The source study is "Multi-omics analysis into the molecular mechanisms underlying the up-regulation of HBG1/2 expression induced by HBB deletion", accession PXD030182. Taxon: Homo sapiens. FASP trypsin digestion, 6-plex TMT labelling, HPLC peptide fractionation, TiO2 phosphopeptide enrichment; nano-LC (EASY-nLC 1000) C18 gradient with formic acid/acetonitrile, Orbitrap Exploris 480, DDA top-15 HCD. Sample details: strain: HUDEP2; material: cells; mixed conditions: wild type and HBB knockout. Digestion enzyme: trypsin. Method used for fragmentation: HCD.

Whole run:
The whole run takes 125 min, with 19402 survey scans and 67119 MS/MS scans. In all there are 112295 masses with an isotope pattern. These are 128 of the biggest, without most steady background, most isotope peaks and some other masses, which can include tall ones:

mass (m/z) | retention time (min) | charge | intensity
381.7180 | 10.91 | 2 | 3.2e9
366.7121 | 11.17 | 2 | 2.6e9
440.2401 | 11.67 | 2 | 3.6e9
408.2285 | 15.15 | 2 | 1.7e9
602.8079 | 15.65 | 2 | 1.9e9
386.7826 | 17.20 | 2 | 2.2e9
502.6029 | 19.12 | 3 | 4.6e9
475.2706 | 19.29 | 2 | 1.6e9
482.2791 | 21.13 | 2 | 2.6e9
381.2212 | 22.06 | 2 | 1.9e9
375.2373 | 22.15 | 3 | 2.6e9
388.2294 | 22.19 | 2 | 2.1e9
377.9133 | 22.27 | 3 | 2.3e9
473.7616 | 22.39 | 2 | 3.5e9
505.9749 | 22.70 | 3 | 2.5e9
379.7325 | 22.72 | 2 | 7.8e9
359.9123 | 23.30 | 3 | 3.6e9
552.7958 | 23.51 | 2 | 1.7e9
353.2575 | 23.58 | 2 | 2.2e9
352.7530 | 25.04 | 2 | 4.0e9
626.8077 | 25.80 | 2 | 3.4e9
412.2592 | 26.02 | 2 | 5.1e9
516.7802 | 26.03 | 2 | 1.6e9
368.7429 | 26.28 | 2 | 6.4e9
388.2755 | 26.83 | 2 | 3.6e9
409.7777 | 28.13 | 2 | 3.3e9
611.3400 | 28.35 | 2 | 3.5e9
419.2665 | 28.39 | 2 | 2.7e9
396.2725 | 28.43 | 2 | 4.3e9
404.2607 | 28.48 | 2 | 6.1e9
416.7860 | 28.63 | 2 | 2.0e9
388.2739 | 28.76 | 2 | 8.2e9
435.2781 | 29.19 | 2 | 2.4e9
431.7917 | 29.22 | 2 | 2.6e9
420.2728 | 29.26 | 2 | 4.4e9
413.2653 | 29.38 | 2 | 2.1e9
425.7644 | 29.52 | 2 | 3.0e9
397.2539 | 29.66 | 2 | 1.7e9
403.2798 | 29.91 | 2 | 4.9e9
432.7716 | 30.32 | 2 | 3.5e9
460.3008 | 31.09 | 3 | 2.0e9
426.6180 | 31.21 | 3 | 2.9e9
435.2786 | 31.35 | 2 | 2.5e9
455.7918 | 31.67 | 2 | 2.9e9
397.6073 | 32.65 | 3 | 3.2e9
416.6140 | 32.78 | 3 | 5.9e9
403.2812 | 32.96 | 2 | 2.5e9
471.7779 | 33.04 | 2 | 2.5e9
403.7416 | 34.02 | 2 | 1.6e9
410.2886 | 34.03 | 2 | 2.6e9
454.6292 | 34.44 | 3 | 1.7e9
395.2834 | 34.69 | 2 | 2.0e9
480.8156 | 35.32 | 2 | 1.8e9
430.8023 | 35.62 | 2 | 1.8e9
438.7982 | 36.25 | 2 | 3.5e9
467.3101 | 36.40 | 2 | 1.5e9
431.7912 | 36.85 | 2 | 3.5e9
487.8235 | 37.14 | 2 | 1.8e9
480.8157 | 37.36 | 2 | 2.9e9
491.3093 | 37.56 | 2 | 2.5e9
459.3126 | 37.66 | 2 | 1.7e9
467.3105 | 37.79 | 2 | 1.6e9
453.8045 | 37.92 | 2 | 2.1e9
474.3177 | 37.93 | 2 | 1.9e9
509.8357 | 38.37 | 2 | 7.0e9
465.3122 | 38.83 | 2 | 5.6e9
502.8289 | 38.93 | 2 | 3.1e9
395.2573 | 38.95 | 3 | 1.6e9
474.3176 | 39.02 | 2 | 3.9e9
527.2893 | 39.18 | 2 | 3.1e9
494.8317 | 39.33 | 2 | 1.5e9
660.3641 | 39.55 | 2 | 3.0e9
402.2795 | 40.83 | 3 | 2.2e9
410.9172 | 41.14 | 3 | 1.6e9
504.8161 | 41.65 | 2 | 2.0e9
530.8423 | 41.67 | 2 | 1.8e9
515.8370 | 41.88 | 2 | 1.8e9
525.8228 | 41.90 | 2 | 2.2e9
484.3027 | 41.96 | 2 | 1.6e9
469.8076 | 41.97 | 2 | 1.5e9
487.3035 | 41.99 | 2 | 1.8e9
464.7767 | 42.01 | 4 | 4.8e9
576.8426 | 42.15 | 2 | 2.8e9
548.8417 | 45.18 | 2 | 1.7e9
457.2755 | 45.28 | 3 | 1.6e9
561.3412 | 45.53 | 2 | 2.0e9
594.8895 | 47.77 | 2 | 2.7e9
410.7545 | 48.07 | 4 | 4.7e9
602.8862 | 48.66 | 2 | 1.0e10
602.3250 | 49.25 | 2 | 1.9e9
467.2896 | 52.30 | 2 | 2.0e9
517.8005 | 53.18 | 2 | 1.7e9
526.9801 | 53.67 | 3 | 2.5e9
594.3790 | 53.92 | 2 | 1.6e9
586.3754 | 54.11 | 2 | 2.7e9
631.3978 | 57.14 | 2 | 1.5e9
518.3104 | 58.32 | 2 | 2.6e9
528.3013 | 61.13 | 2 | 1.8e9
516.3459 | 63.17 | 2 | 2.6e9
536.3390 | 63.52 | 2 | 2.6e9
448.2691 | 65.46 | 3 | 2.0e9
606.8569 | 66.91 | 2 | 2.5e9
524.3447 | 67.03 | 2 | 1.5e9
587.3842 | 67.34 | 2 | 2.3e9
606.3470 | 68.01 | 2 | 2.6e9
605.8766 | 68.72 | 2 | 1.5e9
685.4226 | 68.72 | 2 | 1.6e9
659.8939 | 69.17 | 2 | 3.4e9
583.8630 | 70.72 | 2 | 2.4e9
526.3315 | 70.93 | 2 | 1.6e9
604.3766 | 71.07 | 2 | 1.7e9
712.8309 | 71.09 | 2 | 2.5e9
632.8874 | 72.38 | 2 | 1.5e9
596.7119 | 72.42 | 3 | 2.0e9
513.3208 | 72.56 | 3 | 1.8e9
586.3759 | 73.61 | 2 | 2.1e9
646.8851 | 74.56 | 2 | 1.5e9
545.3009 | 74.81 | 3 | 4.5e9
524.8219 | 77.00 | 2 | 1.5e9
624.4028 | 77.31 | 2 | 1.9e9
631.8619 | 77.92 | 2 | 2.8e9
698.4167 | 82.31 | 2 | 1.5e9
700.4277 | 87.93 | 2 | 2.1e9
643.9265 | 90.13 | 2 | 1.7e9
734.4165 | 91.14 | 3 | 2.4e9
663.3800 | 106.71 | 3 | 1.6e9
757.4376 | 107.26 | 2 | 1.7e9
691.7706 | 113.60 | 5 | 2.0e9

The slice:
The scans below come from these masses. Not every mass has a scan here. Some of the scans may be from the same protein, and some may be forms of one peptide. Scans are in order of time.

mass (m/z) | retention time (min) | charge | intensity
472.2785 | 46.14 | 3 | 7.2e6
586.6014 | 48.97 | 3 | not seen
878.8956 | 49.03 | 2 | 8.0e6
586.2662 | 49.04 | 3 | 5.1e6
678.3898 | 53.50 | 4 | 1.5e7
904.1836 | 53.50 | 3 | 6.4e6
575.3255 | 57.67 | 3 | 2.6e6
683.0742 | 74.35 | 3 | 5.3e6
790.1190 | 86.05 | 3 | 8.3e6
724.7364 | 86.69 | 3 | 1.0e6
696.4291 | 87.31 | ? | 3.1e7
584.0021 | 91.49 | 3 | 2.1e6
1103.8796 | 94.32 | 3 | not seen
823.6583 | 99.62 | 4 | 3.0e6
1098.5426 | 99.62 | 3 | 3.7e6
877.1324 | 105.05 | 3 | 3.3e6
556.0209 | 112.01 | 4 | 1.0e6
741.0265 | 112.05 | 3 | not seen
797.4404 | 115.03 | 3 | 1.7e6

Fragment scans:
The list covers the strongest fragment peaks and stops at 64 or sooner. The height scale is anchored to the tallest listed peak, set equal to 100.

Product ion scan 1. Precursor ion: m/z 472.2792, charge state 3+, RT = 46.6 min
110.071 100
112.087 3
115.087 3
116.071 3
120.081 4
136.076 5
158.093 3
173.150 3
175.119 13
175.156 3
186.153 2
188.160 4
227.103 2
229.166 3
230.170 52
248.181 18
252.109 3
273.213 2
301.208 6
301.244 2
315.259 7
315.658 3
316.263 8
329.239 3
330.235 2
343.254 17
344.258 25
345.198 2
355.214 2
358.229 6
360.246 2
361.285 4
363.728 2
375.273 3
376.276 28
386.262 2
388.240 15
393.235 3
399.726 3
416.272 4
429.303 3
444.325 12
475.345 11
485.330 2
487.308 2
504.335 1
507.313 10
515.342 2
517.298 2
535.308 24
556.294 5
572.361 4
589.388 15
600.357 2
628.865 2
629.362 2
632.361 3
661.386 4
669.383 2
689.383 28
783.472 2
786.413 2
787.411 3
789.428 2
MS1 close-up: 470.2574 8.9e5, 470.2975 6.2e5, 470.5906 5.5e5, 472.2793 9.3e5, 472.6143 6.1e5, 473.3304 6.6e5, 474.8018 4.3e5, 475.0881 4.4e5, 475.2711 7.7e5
Ranked matches:
1. [TMT6plex]-ASFPGHNVK[TMT6plex] (prob. 0.99)
Source protein: RNA helicase aquarius (AQR, O60306)
Peaks accounted for:
110.071 imm H
120.081 imm F
230.170 intact tag
252.109 internal HN
273.213 a1
301.208 b1
355.214 y4-NH3++
360.246 a2
363.728 y4++
376.276 y1
388.240 b2
475.345 y2
507.313 a3
517.298 b3-H2O
535.308 b3
572.361 y3-NH3
589.388 y3
632.361 b4
661.386 a5
689.383 b5
783.472 y5

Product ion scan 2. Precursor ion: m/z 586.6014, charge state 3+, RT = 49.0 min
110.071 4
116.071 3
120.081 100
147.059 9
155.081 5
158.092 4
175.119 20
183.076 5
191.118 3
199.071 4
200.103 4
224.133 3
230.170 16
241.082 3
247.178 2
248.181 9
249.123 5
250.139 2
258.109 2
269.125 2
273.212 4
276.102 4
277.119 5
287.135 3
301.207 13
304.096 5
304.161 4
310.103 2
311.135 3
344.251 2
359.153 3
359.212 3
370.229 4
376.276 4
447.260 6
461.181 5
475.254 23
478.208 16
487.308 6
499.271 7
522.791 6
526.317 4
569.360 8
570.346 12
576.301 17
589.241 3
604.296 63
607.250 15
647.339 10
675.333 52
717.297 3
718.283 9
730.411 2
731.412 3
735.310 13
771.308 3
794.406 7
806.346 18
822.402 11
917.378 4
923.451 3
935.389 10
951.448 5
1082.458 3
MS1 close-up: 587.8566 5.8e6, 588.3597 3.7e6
Ranked matches:
1. [+229.1629]-AC[+71.0371]EAFEAQEC[+71.0371]ER with an M+1 precursor (prob. 0.90)
Source protein: Proline-serine-threonine phosphatase-interacting protein 2 (PSTPIP2, Q9H939)
Peaks accounted for:
120.081 imm F
158.092 y1-NH3
175.119 y1
200.103 internal AQ
230.170 intact tag
249.123 internal FE-CO
258.109 internal QE
273.212 a1
276.102 internal C[+71.0371]E-CO
277.119 internal FE
287.135 y2-NH3
301.207 b1
304.096 internal C[+71.0371]E
304.161 y2
359.153 y5-H2O++
447.260 a2
461.181 y3-NH3
475.254 b2
478.208 y3
576.301 a3
589.241 y4-H2O
604.296 b3
607.250 y4
647.339 a4
675.333 b4
717.297 y5-H2O
718.283 y5-NH3
735.310 y5
794.406 a5
806.346 y6
822.402 b5
917.378 y7-H2O
923.451 a6
935.389 y7
951.448 b6
1082.458 y8

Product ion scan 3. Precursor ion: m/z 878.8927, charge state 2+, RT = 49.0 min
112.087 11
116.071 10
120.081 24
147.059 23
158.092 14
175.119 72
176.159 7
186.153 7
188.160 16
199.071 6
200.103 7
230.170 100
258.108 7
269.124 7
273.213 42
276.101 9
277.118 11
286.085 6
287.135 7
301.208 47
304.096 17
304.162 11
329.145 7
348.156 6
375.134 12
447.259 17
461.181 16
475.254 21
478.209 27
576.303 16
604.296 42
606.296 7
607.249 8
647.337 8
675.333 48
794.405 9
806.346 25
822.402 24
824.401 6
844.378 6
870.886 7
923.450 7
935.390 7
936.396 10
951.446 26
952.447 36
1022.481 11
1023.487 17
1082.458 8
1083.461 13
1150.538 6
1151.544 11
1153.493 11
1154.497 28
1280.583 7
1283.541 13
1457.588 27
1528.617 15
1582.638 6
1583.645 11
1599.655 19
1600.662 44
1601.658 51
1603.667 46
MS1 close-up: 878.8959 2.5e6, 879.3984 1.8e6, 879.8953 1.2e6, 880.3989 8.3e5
Ranked matches:
1. [+229.1629]-AC[+71.0371]EAFEAQEC[+71.0371]ER (prob. 0.90)
Source protein: Proline-serine-threonine phosphatase-interacting protein 2 (PSTPIP2, Q9H939)
Peaks accounted for:
112.087 imm R-NH3
120.081 imm F
158.092 y1-NH3
175.119 y1
200.103 internal AQ
230.170 intact tag
258.108 internal QE
273.213 a1
276.101 internal C[+71.0371]E-CO
277.118 internal FE
286.085 internal C[+71.0371]E-H2O
287.135 y2-NH3
301.208 b1
304.096 internal C[+71.0371]E
304.162 y2
329.145 internal EAQ
348.156 internal EAF
375.134 internal C[+71.0371]EA
447.259 a2
461.181 y3-NH3
475.254 b2
478.209 y3
576.303 a3
604.296 b3
607.249 y4
647.337 a4
675.333 b4
794.405 a5
806.346 y6
822.402 b5
923.450 a6
935.390 y7
951.446 b6
1022.481 b7
1082.458 y8
1150.538 b8
1153.493 y9

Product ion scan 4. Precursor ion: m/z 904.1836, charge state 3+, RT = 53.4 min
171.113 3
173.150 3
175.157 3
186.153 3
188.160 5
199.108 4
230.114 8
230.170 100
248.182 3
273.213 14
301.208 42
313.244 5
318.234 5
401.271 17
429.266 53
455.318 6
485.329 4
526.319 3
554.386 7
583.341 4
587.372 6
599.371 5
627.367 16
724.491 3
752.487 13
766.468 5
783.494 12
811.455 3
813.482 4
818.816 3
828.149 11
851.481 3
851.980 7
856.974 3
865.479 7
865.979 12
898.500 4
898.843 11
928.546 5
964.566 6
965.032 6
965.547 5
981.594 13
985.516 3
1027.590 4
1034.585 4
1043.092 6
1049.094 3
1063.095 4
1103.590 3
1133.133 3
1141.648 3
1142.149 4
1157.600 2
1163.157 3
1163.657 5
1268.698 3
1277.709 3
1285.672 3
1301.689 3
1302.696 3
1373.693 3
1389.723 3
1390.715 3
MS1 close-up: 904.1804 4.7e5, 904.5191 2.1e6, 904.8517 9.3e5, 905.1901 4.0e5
Ranked matches:
1. [TMT6plex]-AQPTPSSSATQSK[TMT6plex]PTPVK[TMT6plex]PN (prob. 0.99)
Source protein: WD repeat-containing protein 5 (WDR5, P61964)
Peaks accounted for:
171.113 internal PT-CO
199.108 internal PT
230.114 y2
230.170 intact tag
273.213 a1
301.208 b1
401.271 a2
429.266 b2
455.318 internal K[TMT6plex]P
526.319 b3
554.386 internal PVK[TMT6plex]
587.372 y3
599.371 a4
627.367 b4
752.487 internal PTPVK[TMT6plex]
766.468 y5-NH3
783.494 y5
811.455 b6
856.974 b13-NH3++
865.479 b13++
865.979 b13++ 13C
964.566 y7-NH3
981.594 y7
985.516 b8
1133.133 y18-NH3++
1141.648 y18++
1142.149 y18++ 13C
1157.600 b10

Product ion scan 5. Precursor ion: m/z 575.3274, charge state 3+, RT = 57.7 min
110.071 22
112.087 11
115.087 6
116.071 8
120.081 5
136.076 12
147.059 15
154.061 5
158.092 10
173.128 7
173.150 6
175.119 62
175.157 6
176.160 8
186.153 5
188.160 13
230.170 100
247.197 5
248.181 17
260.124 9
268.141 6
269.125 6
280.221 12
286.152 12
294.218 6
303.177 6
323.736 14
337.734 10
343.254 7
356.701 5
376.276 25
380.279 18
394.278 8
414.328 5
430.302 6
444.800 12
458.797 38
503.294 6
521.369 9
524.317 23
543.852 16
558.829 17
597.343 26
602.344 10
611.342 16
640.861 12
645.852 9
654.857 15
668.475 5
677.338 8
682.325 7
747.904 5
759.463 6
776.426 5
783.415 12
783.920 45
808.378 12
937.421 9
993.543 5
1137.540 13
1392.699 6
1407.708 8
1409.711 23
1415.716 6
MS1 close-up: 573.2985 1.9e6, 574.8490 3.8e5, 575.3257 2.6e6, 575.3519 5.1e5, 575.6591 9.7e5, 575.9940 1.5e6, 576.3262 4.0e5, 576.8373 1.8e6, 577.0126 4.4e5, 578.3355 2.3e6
Ranked matches:
1. [+229.1629]-K[+229.1629]SLEMC[+71.0371]SIQR (prob. 0.90)
Source protein: Proline-serine-threonine phosphatase-interacting protein 2 (PSTPIP2, Q9H939)
Peaks accounted for:
112.087 imm R-NH3
158.092 y1-NH3
175.119 y1
230.170 intact tag
286.152 y2-NH3
294.218 b1++
303.177 y2
337.734 b2++
394.278 b3++
458.797 b4++
503.294 y4
524.317 b5++
611.342 b6++
645.852 b7-H2O++
654.857 b7++
677.338 y5
808.378 y6
937.421 y7
1137.540 y9

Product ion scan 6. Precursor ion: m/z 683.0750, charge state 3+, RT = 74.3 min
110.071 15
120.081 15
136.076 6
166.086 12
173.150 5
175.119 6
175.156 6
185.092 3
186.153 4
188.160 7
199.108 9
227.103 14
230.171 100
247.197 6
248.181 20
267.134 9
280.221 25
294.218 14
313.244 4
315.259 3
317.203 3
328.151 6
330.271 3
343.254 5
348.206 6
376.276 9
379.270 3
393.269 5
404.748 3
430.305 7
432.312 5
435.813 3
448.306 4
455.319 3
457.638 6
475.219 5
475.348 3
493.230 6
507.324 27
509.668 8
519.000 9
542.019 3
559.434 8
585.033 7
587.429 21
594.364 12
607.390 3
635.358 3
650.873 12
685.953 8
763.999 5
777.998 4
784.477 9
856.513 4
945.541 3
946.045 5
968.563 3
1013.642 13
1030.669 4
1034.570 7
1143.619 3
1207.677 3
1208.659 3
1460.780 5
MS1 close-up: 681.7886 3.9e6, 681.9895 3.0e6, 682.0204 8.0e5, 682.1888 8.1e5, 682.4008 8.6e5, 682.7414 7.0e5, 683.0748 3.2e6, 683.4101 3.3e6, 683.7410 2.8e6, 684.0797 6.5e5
Ranked matches:
1. [TMT6plex]-K[TMT6plex]PTLDK[TMT6plex]PSPETF (prob. 0.99)
Source protein: Very-long-chain 3-oxoacyl-CoA reductase (HSD17B12, Q53GQ0)
Peaks accounted for:
120.081 imm F
166.086 y1
230.171 intact tag
267.134 y2
294.218 b1++
328.151 internal PET
393.269 b3++
475.219 y4-H2O
493.230 y4
507.324 b5++
559.434 a1
587.429 b1
685.953 b6++
777.998 b8++
784.477 internal PTLDK[TMT6plex]
1013.642 b5
1034.570 y7
1460.780 y11

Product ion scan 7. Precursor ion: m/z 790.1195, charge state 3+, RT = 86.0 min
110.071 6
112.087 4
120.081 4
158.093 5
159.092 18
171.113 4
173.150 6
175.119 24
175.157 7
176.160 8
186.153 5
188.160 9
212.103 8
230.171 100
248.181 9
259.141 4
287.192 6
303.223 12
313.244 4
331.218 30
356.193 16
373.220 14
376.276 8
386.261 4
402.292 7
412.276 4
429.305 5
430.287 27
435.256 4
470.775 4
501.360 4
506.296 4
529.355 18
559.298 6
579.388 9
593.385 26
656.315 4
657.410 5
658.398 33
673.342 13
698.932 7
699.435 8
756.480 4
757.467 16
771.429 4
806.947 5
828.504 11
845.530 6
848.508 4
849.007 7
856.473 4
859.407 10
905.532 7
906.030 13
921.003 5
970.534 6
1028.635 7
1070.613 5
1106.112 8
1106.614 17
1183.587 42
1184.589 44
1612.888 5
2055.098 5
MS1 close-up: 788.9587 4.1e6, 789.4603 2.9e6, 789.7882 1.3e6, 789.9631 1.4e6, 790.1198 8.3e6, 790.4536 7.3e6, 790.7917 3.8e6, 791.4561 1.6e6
Ranked matches:
1. [TMT6plex]-TVVEVAK[TMT6plex]PNIGENWPTR (prob. 0.99)
Source protein: RNA helicase aquarius (AQR, O60306)
Peaks accounted for:
112.087 imm R-NH3
158.093 y1-NH3
159.092 imm W
171.113 internal VA
175.119 y1
212.103 internal PN
230.171 intact tag
259.141 y2-NH3
303.223 a1
331.218 b1
356.193 y3-NH3
373.220 y3
402.292 a2
412.276 b2-H2O
429.305 internal AK[TMT6plex]
430.287 b2
501.360 a3
529.355 b3
559.298 y4
593.385 b7++
656.315 y5-NH3
657.410 internal EVAK[TMT6plex]
658.398 b4
673.342 y5
698.932 b9++
699.435 b9++ 13C
757.467 b5
828.504 b6
848.508 b12++
849.007 b12++ 13C
859.407 y7
905.532 b13++
906.030 b13++ 13C
1183.587 y10
1184.589 y10 13C

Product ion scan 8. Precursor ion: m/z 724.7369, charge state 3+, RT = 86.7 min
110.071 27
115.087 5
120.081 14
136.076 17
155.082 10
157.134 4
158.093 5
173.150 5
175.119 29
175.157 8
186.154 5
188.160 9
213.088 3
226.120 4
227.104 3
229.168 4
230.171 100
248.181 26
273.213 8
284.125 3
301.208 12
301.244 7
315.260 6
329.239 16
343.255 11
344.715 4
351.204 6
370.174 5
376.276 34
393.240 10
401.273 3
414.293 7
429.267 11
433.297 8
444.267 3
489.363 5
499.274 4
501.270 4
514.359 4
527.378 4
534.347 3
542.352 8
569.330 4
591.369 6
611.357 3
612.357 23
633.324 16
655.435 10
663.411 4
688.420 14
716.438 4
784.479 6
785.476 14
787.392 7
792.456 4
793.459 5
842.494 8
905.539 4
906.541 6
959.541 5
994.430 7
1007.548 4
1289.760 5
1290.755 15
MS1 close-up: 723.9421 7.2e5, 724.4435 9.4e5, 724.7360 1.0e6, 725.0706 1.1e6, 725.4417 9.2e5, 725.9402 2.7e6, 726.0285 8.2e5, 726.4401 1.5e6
Ranked matches:
1. [TMT6plex]-AGM[Oxidation]QPGLTMVVGPPGTGK[TMT6plex] (prob. 0.99)
Source protein: RNA helicase aquarius (AQR, O60306)
Peaks accounted for:
230.171 intact tag
273.213 a1
301.208 b1
344.715 y5++
351.204 internal VGPP
376.276 y1
393.240 y6++
433.297 y2
534.347 y3
591.369 y4
633.324 b4
688.420 y5
785.476 y6
787.392 b6
842.494 y7

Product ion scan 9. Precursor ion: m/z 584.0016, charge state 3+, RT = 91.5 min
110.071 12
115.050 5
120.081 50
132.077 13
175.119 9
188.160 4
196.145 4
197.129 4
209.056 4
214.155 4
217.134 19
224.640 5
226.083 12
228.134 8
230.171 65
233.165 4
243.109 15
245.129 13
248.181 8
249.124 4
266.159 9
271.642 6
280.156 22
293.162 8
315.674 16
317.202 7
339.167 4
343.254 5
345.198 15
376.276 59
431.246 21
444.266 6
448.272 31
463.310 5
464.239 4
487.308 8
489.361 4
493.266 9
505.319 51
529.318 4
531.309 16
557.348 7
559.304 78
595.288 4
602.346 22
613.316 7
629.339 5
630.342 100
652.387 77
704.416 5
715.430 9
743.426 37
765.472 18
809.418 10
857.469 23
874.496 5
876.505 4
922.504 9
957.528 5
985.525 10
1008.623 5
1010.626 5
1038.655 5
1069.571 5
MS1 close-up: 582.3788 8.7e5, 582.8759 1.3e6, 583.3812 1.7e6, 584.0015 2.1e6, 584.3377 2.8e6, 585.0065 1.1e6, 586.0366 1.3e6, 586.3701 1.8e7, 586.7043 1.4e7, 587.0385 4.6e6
Ranked matches:
1. [TMT6plex]-SNQALNQLFEK[TMT6plex] (prob. 0.99)
Source protein: RNA helicase aquarius (AQR, O60306)
Peaks accounted for:
120.081 imm F
228.134 internal LN
230.171 intact tag
243.109 internal NQ
317.202 b1
376.276 y1
431.246 b2
487.308 y2-H2O
505.319 y2
531.309 a3
559.304 b3
602.346 a4
613.316 b4-NH3
630.342 b4
652.387 y3
715.430 a5
743.426 b5
765.472 y4
857.469 b6
876.505 y5-NH3
957.528 a7
985.525 b7

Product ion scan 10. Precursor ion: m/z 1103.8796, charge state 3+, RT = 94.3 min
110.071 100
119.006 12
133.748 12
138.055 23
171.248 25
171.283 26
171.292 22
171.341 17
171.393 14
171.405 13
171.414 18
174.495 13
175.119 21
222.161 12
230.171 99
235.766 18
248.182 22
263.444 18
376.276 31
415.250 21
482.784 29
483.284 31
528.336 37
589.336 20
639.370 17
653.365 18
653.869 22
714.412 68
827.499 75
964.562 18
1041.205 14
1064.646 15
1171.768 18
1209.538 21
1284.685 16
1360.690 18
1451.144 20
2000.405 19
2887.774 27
Ranked matches:
1. [+229.1629]-NALWLHVNQLSQQC[+71.0371]VTSDEM[+15.9949]YEQVR with an M+2 precursor (prob. 0.90)
Source protein: Proline-serine-threonine phosphatase-interacting protein 2 (PSTPIP2, Q9H939)
Peaks accounted for:
110.071 imm H
175.119 y1
230.171 intact tag
415.250 b2
482.784 b6++
483.284 b6++ 13C
528.336 b3
589.336 b8++
653.365 b9++
653.869 b9++ 13C
714.412 b4
827.499 b5
964.562 b6
1209.538 y10-CH4SO

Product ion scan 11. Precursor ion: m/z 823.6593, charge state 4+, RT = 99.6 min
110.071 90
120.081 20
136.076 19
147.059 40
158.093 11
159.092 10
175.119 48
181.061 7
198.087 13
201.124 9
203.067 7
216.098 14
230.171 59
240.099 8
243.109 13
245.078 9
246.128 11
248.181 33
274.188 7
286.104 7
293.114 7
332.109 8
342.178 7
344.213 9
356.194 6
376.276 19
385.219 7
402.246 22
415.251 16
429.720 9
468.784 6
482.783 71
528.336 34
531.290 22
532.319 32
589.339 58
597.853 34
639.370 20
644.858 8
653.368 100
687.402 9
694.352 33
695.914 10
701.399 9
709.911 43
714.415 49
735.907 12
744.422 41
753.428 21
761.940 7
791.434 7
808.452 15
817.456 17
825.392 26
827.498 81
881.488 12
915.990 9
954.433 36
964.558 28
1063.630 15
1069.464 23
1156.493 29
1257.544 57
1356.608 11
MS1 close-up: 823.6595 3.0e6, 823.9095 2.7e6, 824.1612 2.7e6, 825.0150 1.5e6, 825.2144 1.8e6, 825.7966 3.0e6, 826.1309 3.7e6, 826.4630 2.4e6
Ranked matches:
1. [+229.1629]-NALWLHVNQLSQQC[+71.0371]VTSDEMYEQVR (prob. 0.90)
Source protein: Proline-serine-threonine phosphatase-interacting protein 2 (PSTPIP2, Q9H939)
Peaks accounted for:
110.071 imm H
136.076 imm Y
158.093 y1-NH3
159.092 imm W
175.119 y1
198.087 internal SQ-H2O
201.124 internal LS
203.067 internal SD
216.098 internal SQ
230.171 intact tag
243.109 internal NQ
245.078 internal DE
274.188 y2
293.114 internal YE
332.109 internal SDE
342.178 internal VNQ
344.213 b1
356.194 internal NQL
385.219 y3-NH3
402.246 y3
415.251 b2
482.783 b6++
528.336 b3
531.290 y4
532.319 b7++
589.339 b8++
644.858 b9-NH3++
653.368 b9++
694.352 y5
701.399 b10-NH3++
709.911 b10++
714.415 b4
744.422 b11-H2O++
753.428 b11++
808.452 b12-H2O++
817.456 b12++
825.392 y6
827.498 b5
881.488 b13++
954.433 y7
964.558 b6
1063.630 b7
1069.464 y8
1156.493 y9
1257.544 y10
1356.608 y11

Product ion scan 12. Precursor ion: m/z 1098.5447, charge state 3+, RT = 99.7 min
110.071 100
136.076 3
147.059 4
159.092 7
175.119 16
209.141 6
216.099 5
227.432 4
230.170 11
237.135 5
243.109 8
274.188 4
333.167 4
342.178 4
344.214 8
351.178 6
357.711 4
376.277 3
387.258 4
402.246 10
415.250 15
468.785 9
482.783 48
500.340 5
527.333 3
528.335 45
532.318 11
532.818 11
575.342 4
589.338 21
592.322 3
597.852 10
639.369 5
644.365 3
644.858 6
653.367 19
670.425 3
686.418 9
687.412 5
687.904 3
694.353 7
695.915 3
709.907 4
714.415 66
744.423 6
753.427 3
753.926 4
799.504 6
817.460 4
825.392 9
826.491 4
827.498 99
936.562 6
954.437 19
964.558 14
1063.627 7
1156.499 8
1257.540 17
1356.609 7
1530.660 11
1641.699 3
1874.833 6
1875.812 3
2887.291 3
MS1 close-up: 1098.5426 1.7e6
Ranked matches:
1. [+229.1629]-NALWLHVNQLSQQC[+71.0371]VTSDEMYEQVR with an M+2 precursor (prob. 0.90)
Source protein: Proline-serine-threonine phosphatase-interacting protein 2 (PSTPIP2, Q9H939)
Peaks accounted for:
110.071 imm H
136.076 imm Y
159.092 imm W
175.119 y1
209.141 internal HV-CO
216.099 internal SQ
230.170 intact tag
237.135 internal HV
243.109 internal NQ
274.188 y2
342.178 internal VNQ
344.214 b1
351.178 internal HVN
387.258 a2
402.246 y3
415.250 b2
482.783 b6++
500.340 a3
528.335 b3
532.318 b7++
532.818 b7++ 13C
589.338 b8++
644.365 b9-H2O++
644.858 b9-NH3++
653.367 b9++
686.418 a4
694.353 y5
709.907 b10++
714.415 b4
744.423 b11-H2O++
753.427 b11++
753.926 b11++ 13C
799.504 a5
817.460 b12++
825.392 y6
827.498 b5
936.562 a6
954.437 y7
964.558 b6
1063.627 b7
1156.499 y9
1257.540 y10
1356.609 y11
1530.660 y12
1641.699 y13-NH3

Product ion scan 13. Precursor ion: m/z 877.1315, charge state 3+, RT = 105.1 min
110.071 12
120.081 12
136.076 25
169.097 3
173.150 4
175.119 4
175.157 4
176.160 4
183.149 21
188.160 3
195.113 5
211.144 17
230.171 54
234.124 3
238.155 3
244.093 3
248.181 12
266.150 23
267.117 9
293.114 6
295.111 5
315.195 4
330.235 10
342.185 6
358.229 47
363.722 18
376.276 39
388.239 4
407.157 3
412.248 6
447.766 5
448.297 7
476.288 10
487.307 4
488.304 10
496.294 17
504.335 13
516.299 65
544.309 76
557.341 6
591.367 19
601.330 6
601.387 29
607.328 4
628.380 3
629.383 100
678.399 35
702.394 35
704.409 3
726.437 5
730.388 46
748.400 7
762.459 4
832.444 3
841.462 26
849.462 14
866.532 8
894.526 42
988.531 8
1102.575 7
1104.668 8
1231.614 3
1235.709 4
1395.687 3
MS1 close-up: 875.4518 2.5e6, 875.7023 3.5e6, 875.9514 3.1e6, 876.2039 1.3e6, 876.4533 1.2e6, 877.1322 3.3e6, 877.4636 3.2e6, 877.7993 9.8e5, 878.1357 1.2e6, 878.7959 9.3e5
Ranked matches:
1. [TMT6plex]-TGQIPPAPIMYENFYSSQK[TMT6plex] (prob. 0.99)
Source protein: Proline-serine-threonine phosphatase-interacting protein 2 (PSTPIP2, Q9H939)
Peaks accounted for:
120.081 imm F
136.076 imm Y
169.097 internal PA
183.149 internal IP-CO
195.113 internal PP
211.144 internal IP
230.171 intact tag
244.093 internal EN
266.150 internal PPA
267.117 internal MY-CO
293.114 internal YE
295.111 internal MY
342.185 internal PIM
376.276 y1
388.239 b2
407.157 internal YEN
476.288 internal PPAPI
487.307 y2-NH3
488.304 a3
504.335 y2
516.299 b3
591.367 y3
601.387 a4
607.328 internal PPAPIM
629.383 b4
678.399 y4
726.437 b5
841.462 y5
866.532 a7
894.526 b7
988.531 y6
1102.575 y7
1104.668 b9
1231.614 y8
1235.709 b10

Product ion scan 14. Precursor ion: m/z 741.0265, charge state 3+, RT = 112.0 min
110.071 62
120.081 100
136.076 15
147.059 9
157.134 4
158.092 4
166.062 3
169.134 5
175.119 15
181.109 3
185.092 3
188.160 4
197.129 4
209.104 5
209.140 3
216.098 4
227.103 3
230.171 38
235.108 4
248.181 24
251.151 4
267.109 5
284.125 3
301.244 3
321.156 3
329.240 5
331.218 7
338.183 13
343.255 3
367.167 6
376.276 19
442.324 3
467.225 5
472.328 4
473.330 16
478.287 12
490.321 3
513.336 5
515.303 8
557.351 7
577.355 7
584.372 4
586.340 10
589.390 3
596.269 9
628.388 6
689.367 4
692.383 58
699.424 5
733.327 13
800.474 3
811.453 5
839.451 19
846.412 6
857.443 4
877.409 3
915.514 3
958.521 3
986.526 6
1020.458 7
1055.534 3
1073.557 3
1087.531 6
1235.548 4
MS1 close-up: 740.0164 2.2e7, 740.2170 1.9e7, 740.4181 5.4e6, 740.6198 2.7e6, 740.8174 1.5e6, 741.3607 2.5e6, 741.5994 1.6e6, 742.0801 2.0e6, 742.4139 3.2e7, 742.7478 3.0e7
Ranked matches:
1. [+229.1629]-TFVDFFSQC[+71.0371]LHEEYR (prob. 0.90)
Source protein: Very-long-chain 3-oxoacyl-CoA reductase (HSD17B12, Q53GQ0)
Peaks accounted for:
110.071 imm H
120.081 imm F
136.076 imm Y
158.092 y1-NH3
175.119 y1
216.098 internal SQ
230.171 intact tag
235.108 internal FS
251.151 internal LH
267.109 internal HE
321.156 y2-NH3
331.218 b1
338.183 y2
367.167 y5++
467.225 y3
478.287 b2
577.355 b3
596.269 y4
692.383 b4
733.327 y5
811.453 a5
839.451 b5
846.412 y6
958.521 a6
986.526 b6
1020.458 y7
1055.534 b7-H2O
1073.557 b7
1235.548 y9

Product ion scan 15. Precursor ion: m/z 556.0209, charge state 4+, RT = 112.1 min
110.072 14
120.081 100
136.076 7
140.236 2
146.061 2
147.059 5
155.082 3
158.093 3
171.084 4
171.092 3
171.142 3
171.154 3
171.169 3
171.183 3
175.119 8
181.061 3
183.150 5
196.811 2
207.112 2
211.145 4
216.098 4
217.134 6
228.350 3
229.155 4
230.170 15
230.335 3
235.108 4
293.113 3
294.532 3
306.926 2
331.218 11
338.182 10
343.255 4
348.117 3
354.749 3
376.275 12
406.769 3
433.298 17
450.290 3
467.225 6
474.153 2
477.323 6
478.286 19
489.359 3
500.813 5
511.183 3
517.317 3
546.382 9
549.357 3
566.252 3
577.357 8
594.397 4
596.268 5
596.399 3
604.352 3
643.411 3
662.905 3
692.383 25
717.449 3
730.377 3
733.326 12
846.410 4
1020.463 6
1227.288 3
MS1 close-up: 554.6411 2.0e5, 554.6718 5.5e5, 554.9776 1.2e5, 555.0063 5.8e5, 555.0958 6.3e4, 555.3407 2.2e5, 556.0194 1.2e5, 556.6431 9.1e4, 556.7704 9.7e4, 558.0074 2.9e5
The same neutral mass as scan 14, at another charge and at about the same time. Shared peaks include scan 14's b4, y1, y2, y3, y4, y5, y6 and y7.
Ranked matches:
1. [+229.1629]-TFVDFFSQC[+71.0371]LHEEYR (prob. 0.90)
Source protein: Very-long-chain 3-oxoacyl-CoA reductase (HSD17B12, Q53GQ0)
Peaks accounted for:
110.072 imm H
120.081 imm F
136.076 imm Y
158.093 y1-NH3
175.119 y1
207.112 internal FS-CO
216.098 internal SQ
230.170 intact tag
235.108 internal FS
293.113 internal EY
331.218 b1
338.182 y2
450.290 a2
467.225 y3
478.286 b2
549.357 a3
566.252 y8-NH3++
577.357 b3
596.268 y4
692.383 b4
733.326 y5
846.410 y6
1020.463 y7

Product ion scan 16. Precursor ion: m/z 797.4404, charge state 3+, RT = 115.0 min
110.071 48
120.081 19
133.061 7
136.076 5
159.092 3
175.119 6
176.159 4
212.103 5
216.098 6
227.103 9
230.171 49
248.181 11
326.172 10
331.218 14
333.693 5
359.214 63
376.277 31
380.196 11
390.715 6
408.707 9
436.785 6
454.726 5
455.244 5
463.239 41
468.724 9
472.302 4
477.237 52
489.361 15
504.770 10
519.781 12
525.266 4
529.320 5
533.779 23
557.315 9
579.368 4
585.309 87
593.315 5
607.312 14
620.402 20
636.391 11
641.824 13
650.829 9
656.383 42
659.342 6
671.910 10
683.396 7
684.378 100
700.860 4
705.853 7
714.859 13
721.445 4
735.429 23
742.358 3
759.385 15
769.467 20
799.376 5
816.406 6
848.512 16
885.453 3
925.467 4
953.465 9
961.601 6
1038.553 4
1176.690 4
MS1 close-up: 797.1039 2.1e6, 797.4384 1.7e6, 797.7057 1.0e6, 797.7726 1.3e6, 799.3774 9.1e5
Ranked matches:
1. [TMT6plex]-REEDGHLFSQLLDMLK[TMT6plex] with an M+1 precursor (prob. 0.99)
Source protein: RNA helicase aquarius (AQR, O60306)
Peaks accounted for:
110.071 imm H
120.081 imm F
216.098 internal SQ
230.171 intact tag
359.214 y4-H2O++
376.277 y1
380.196 b4++
408.707 b5++
455.244 internal GHLF
468.724 b6-NH3++
472.302 y6-H2O++
477.237 b6++
489.361 y2
525.266 b7-NH3++
533.779 b7++
607.312 b8++
620.402 y3
641.824 b9-H2O++
650.829 b9++
705.853 b10-H2O++
714.859 b10++
735.429 y4
742.358 b4-NH3
759.385 b4
799.376 b5-NH3
816.406 b5
848.512 y5
885.453 b13++
925.467 a6
953.465 b6
961.601 y6
1176.690 y8

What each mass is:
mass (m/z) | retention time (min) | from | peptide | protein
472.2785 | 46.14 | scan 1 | [TMT6plex]-ASFPGHNVK[TMT6plex] | AQR
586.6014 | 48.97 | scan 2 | [+229.1629]-AC[+71.0371]EAFEAQEC[+71.0371]ER with an M+1 precursor | PSTPIP2
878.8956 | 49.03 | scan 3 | [+229.1629]-AC[+71.0371]EAFEAQEC[+71.0371]ER | PSTPIP2
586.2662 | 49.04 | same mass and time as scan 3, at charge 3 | [+229.1629]-AC[+71.0371]EAFEAQEC[+71.0371]ER | PSTPIP2
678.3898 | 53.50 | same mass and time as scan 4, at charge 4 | [TMT6plex]-AQPTPSSSATQSK[TMT6plex]PTPVK[TMT6plex]PN | WDR5
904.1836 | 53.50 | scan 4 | [TMT6plex]-AQPTPSSSATQSK[TMT6plex]PTPVK[TMT6plex]PN | WDR5
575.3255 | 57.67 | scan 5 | [+229.1629]-K[+229.1629]SLEMC[+71.0371]SIQR | PSTPIP2
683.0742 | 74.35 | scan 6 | [TMT6plex]-K[TMT6plex]PTLDK[TMT6plex]PSPETF | HSD17B12
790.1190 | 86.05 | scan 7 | [TMT6plex]-TVVEVAK[TMT6plex]PNIGENWPTR | AQR
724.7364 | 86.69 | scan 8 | [TMT6plex]-AGM[Oxidation]QPGLTMVVGPPGTGK[TMT6plex] | AQR
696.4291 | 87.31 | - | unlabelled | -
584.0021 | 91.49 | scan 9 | [TMT6plex]-SNQALNQLFEK[TMT6plex] | AQR
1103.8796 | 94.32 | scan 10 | [+229.1629]-NALWLHVNQLSQQC[+71.0371]VTSDEM[+15.9949]YEQVR with an M+2 precursor | PSTPIP2
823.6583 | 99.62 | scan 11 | [+229.1629]-NALWLHVNQLSQQC[+71.0371]VTSDEMYEQVR | PSTPIP2
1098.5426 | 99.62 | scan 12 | [+229.1629]-NALWLHVNQLSQQC[+71.0371]VTSDEMYEQVR with an M+2 precursor | PSTPIP2
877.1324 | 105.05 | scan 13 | [TMT6plex]-TGQIPPAPIMYENFYSSQK[TMT6plex] | PSTPIP2
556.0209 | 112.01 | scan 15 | [+229.1629]-TFVDFFSQC[+71.0371]LHEEYR | HSD17B12
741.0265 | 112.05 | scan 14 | [+229.1629]-TFVDFFSQC[+71.0371]LHEEYR | HSD17B12
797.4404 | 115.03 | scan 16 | [TMT6plex]-REEDGHLFSQLLDMLK[TMT6plex] with an M+1 precursor | AQR

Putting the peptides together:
- Scans 1, 7, 8, 9 and 16: 5 peptides of RNA helicase aquarius (AQR, O60306). These scans cover residues 291-306, 518-534, 726-734, 812-829 and 855-865 of its 1485 residues.
- Scans 2, 3, 5, 10, 11, 12 and 13: 4 peptides of Proline-serine-threonine phosphatase-interacting protein 2 (PSTPIP2, Q9H939). These scans cover residues 212-223, 229-263 and 274-292 of its 334 residues.
- Scans 6, 14 and 15: 2 peptides of Very-long-chain 3-oxoacyl-CoA reductase (HSD17B12, Q53GQ0). These scans cover residues 207-221 and 244-255 of its 312 residues.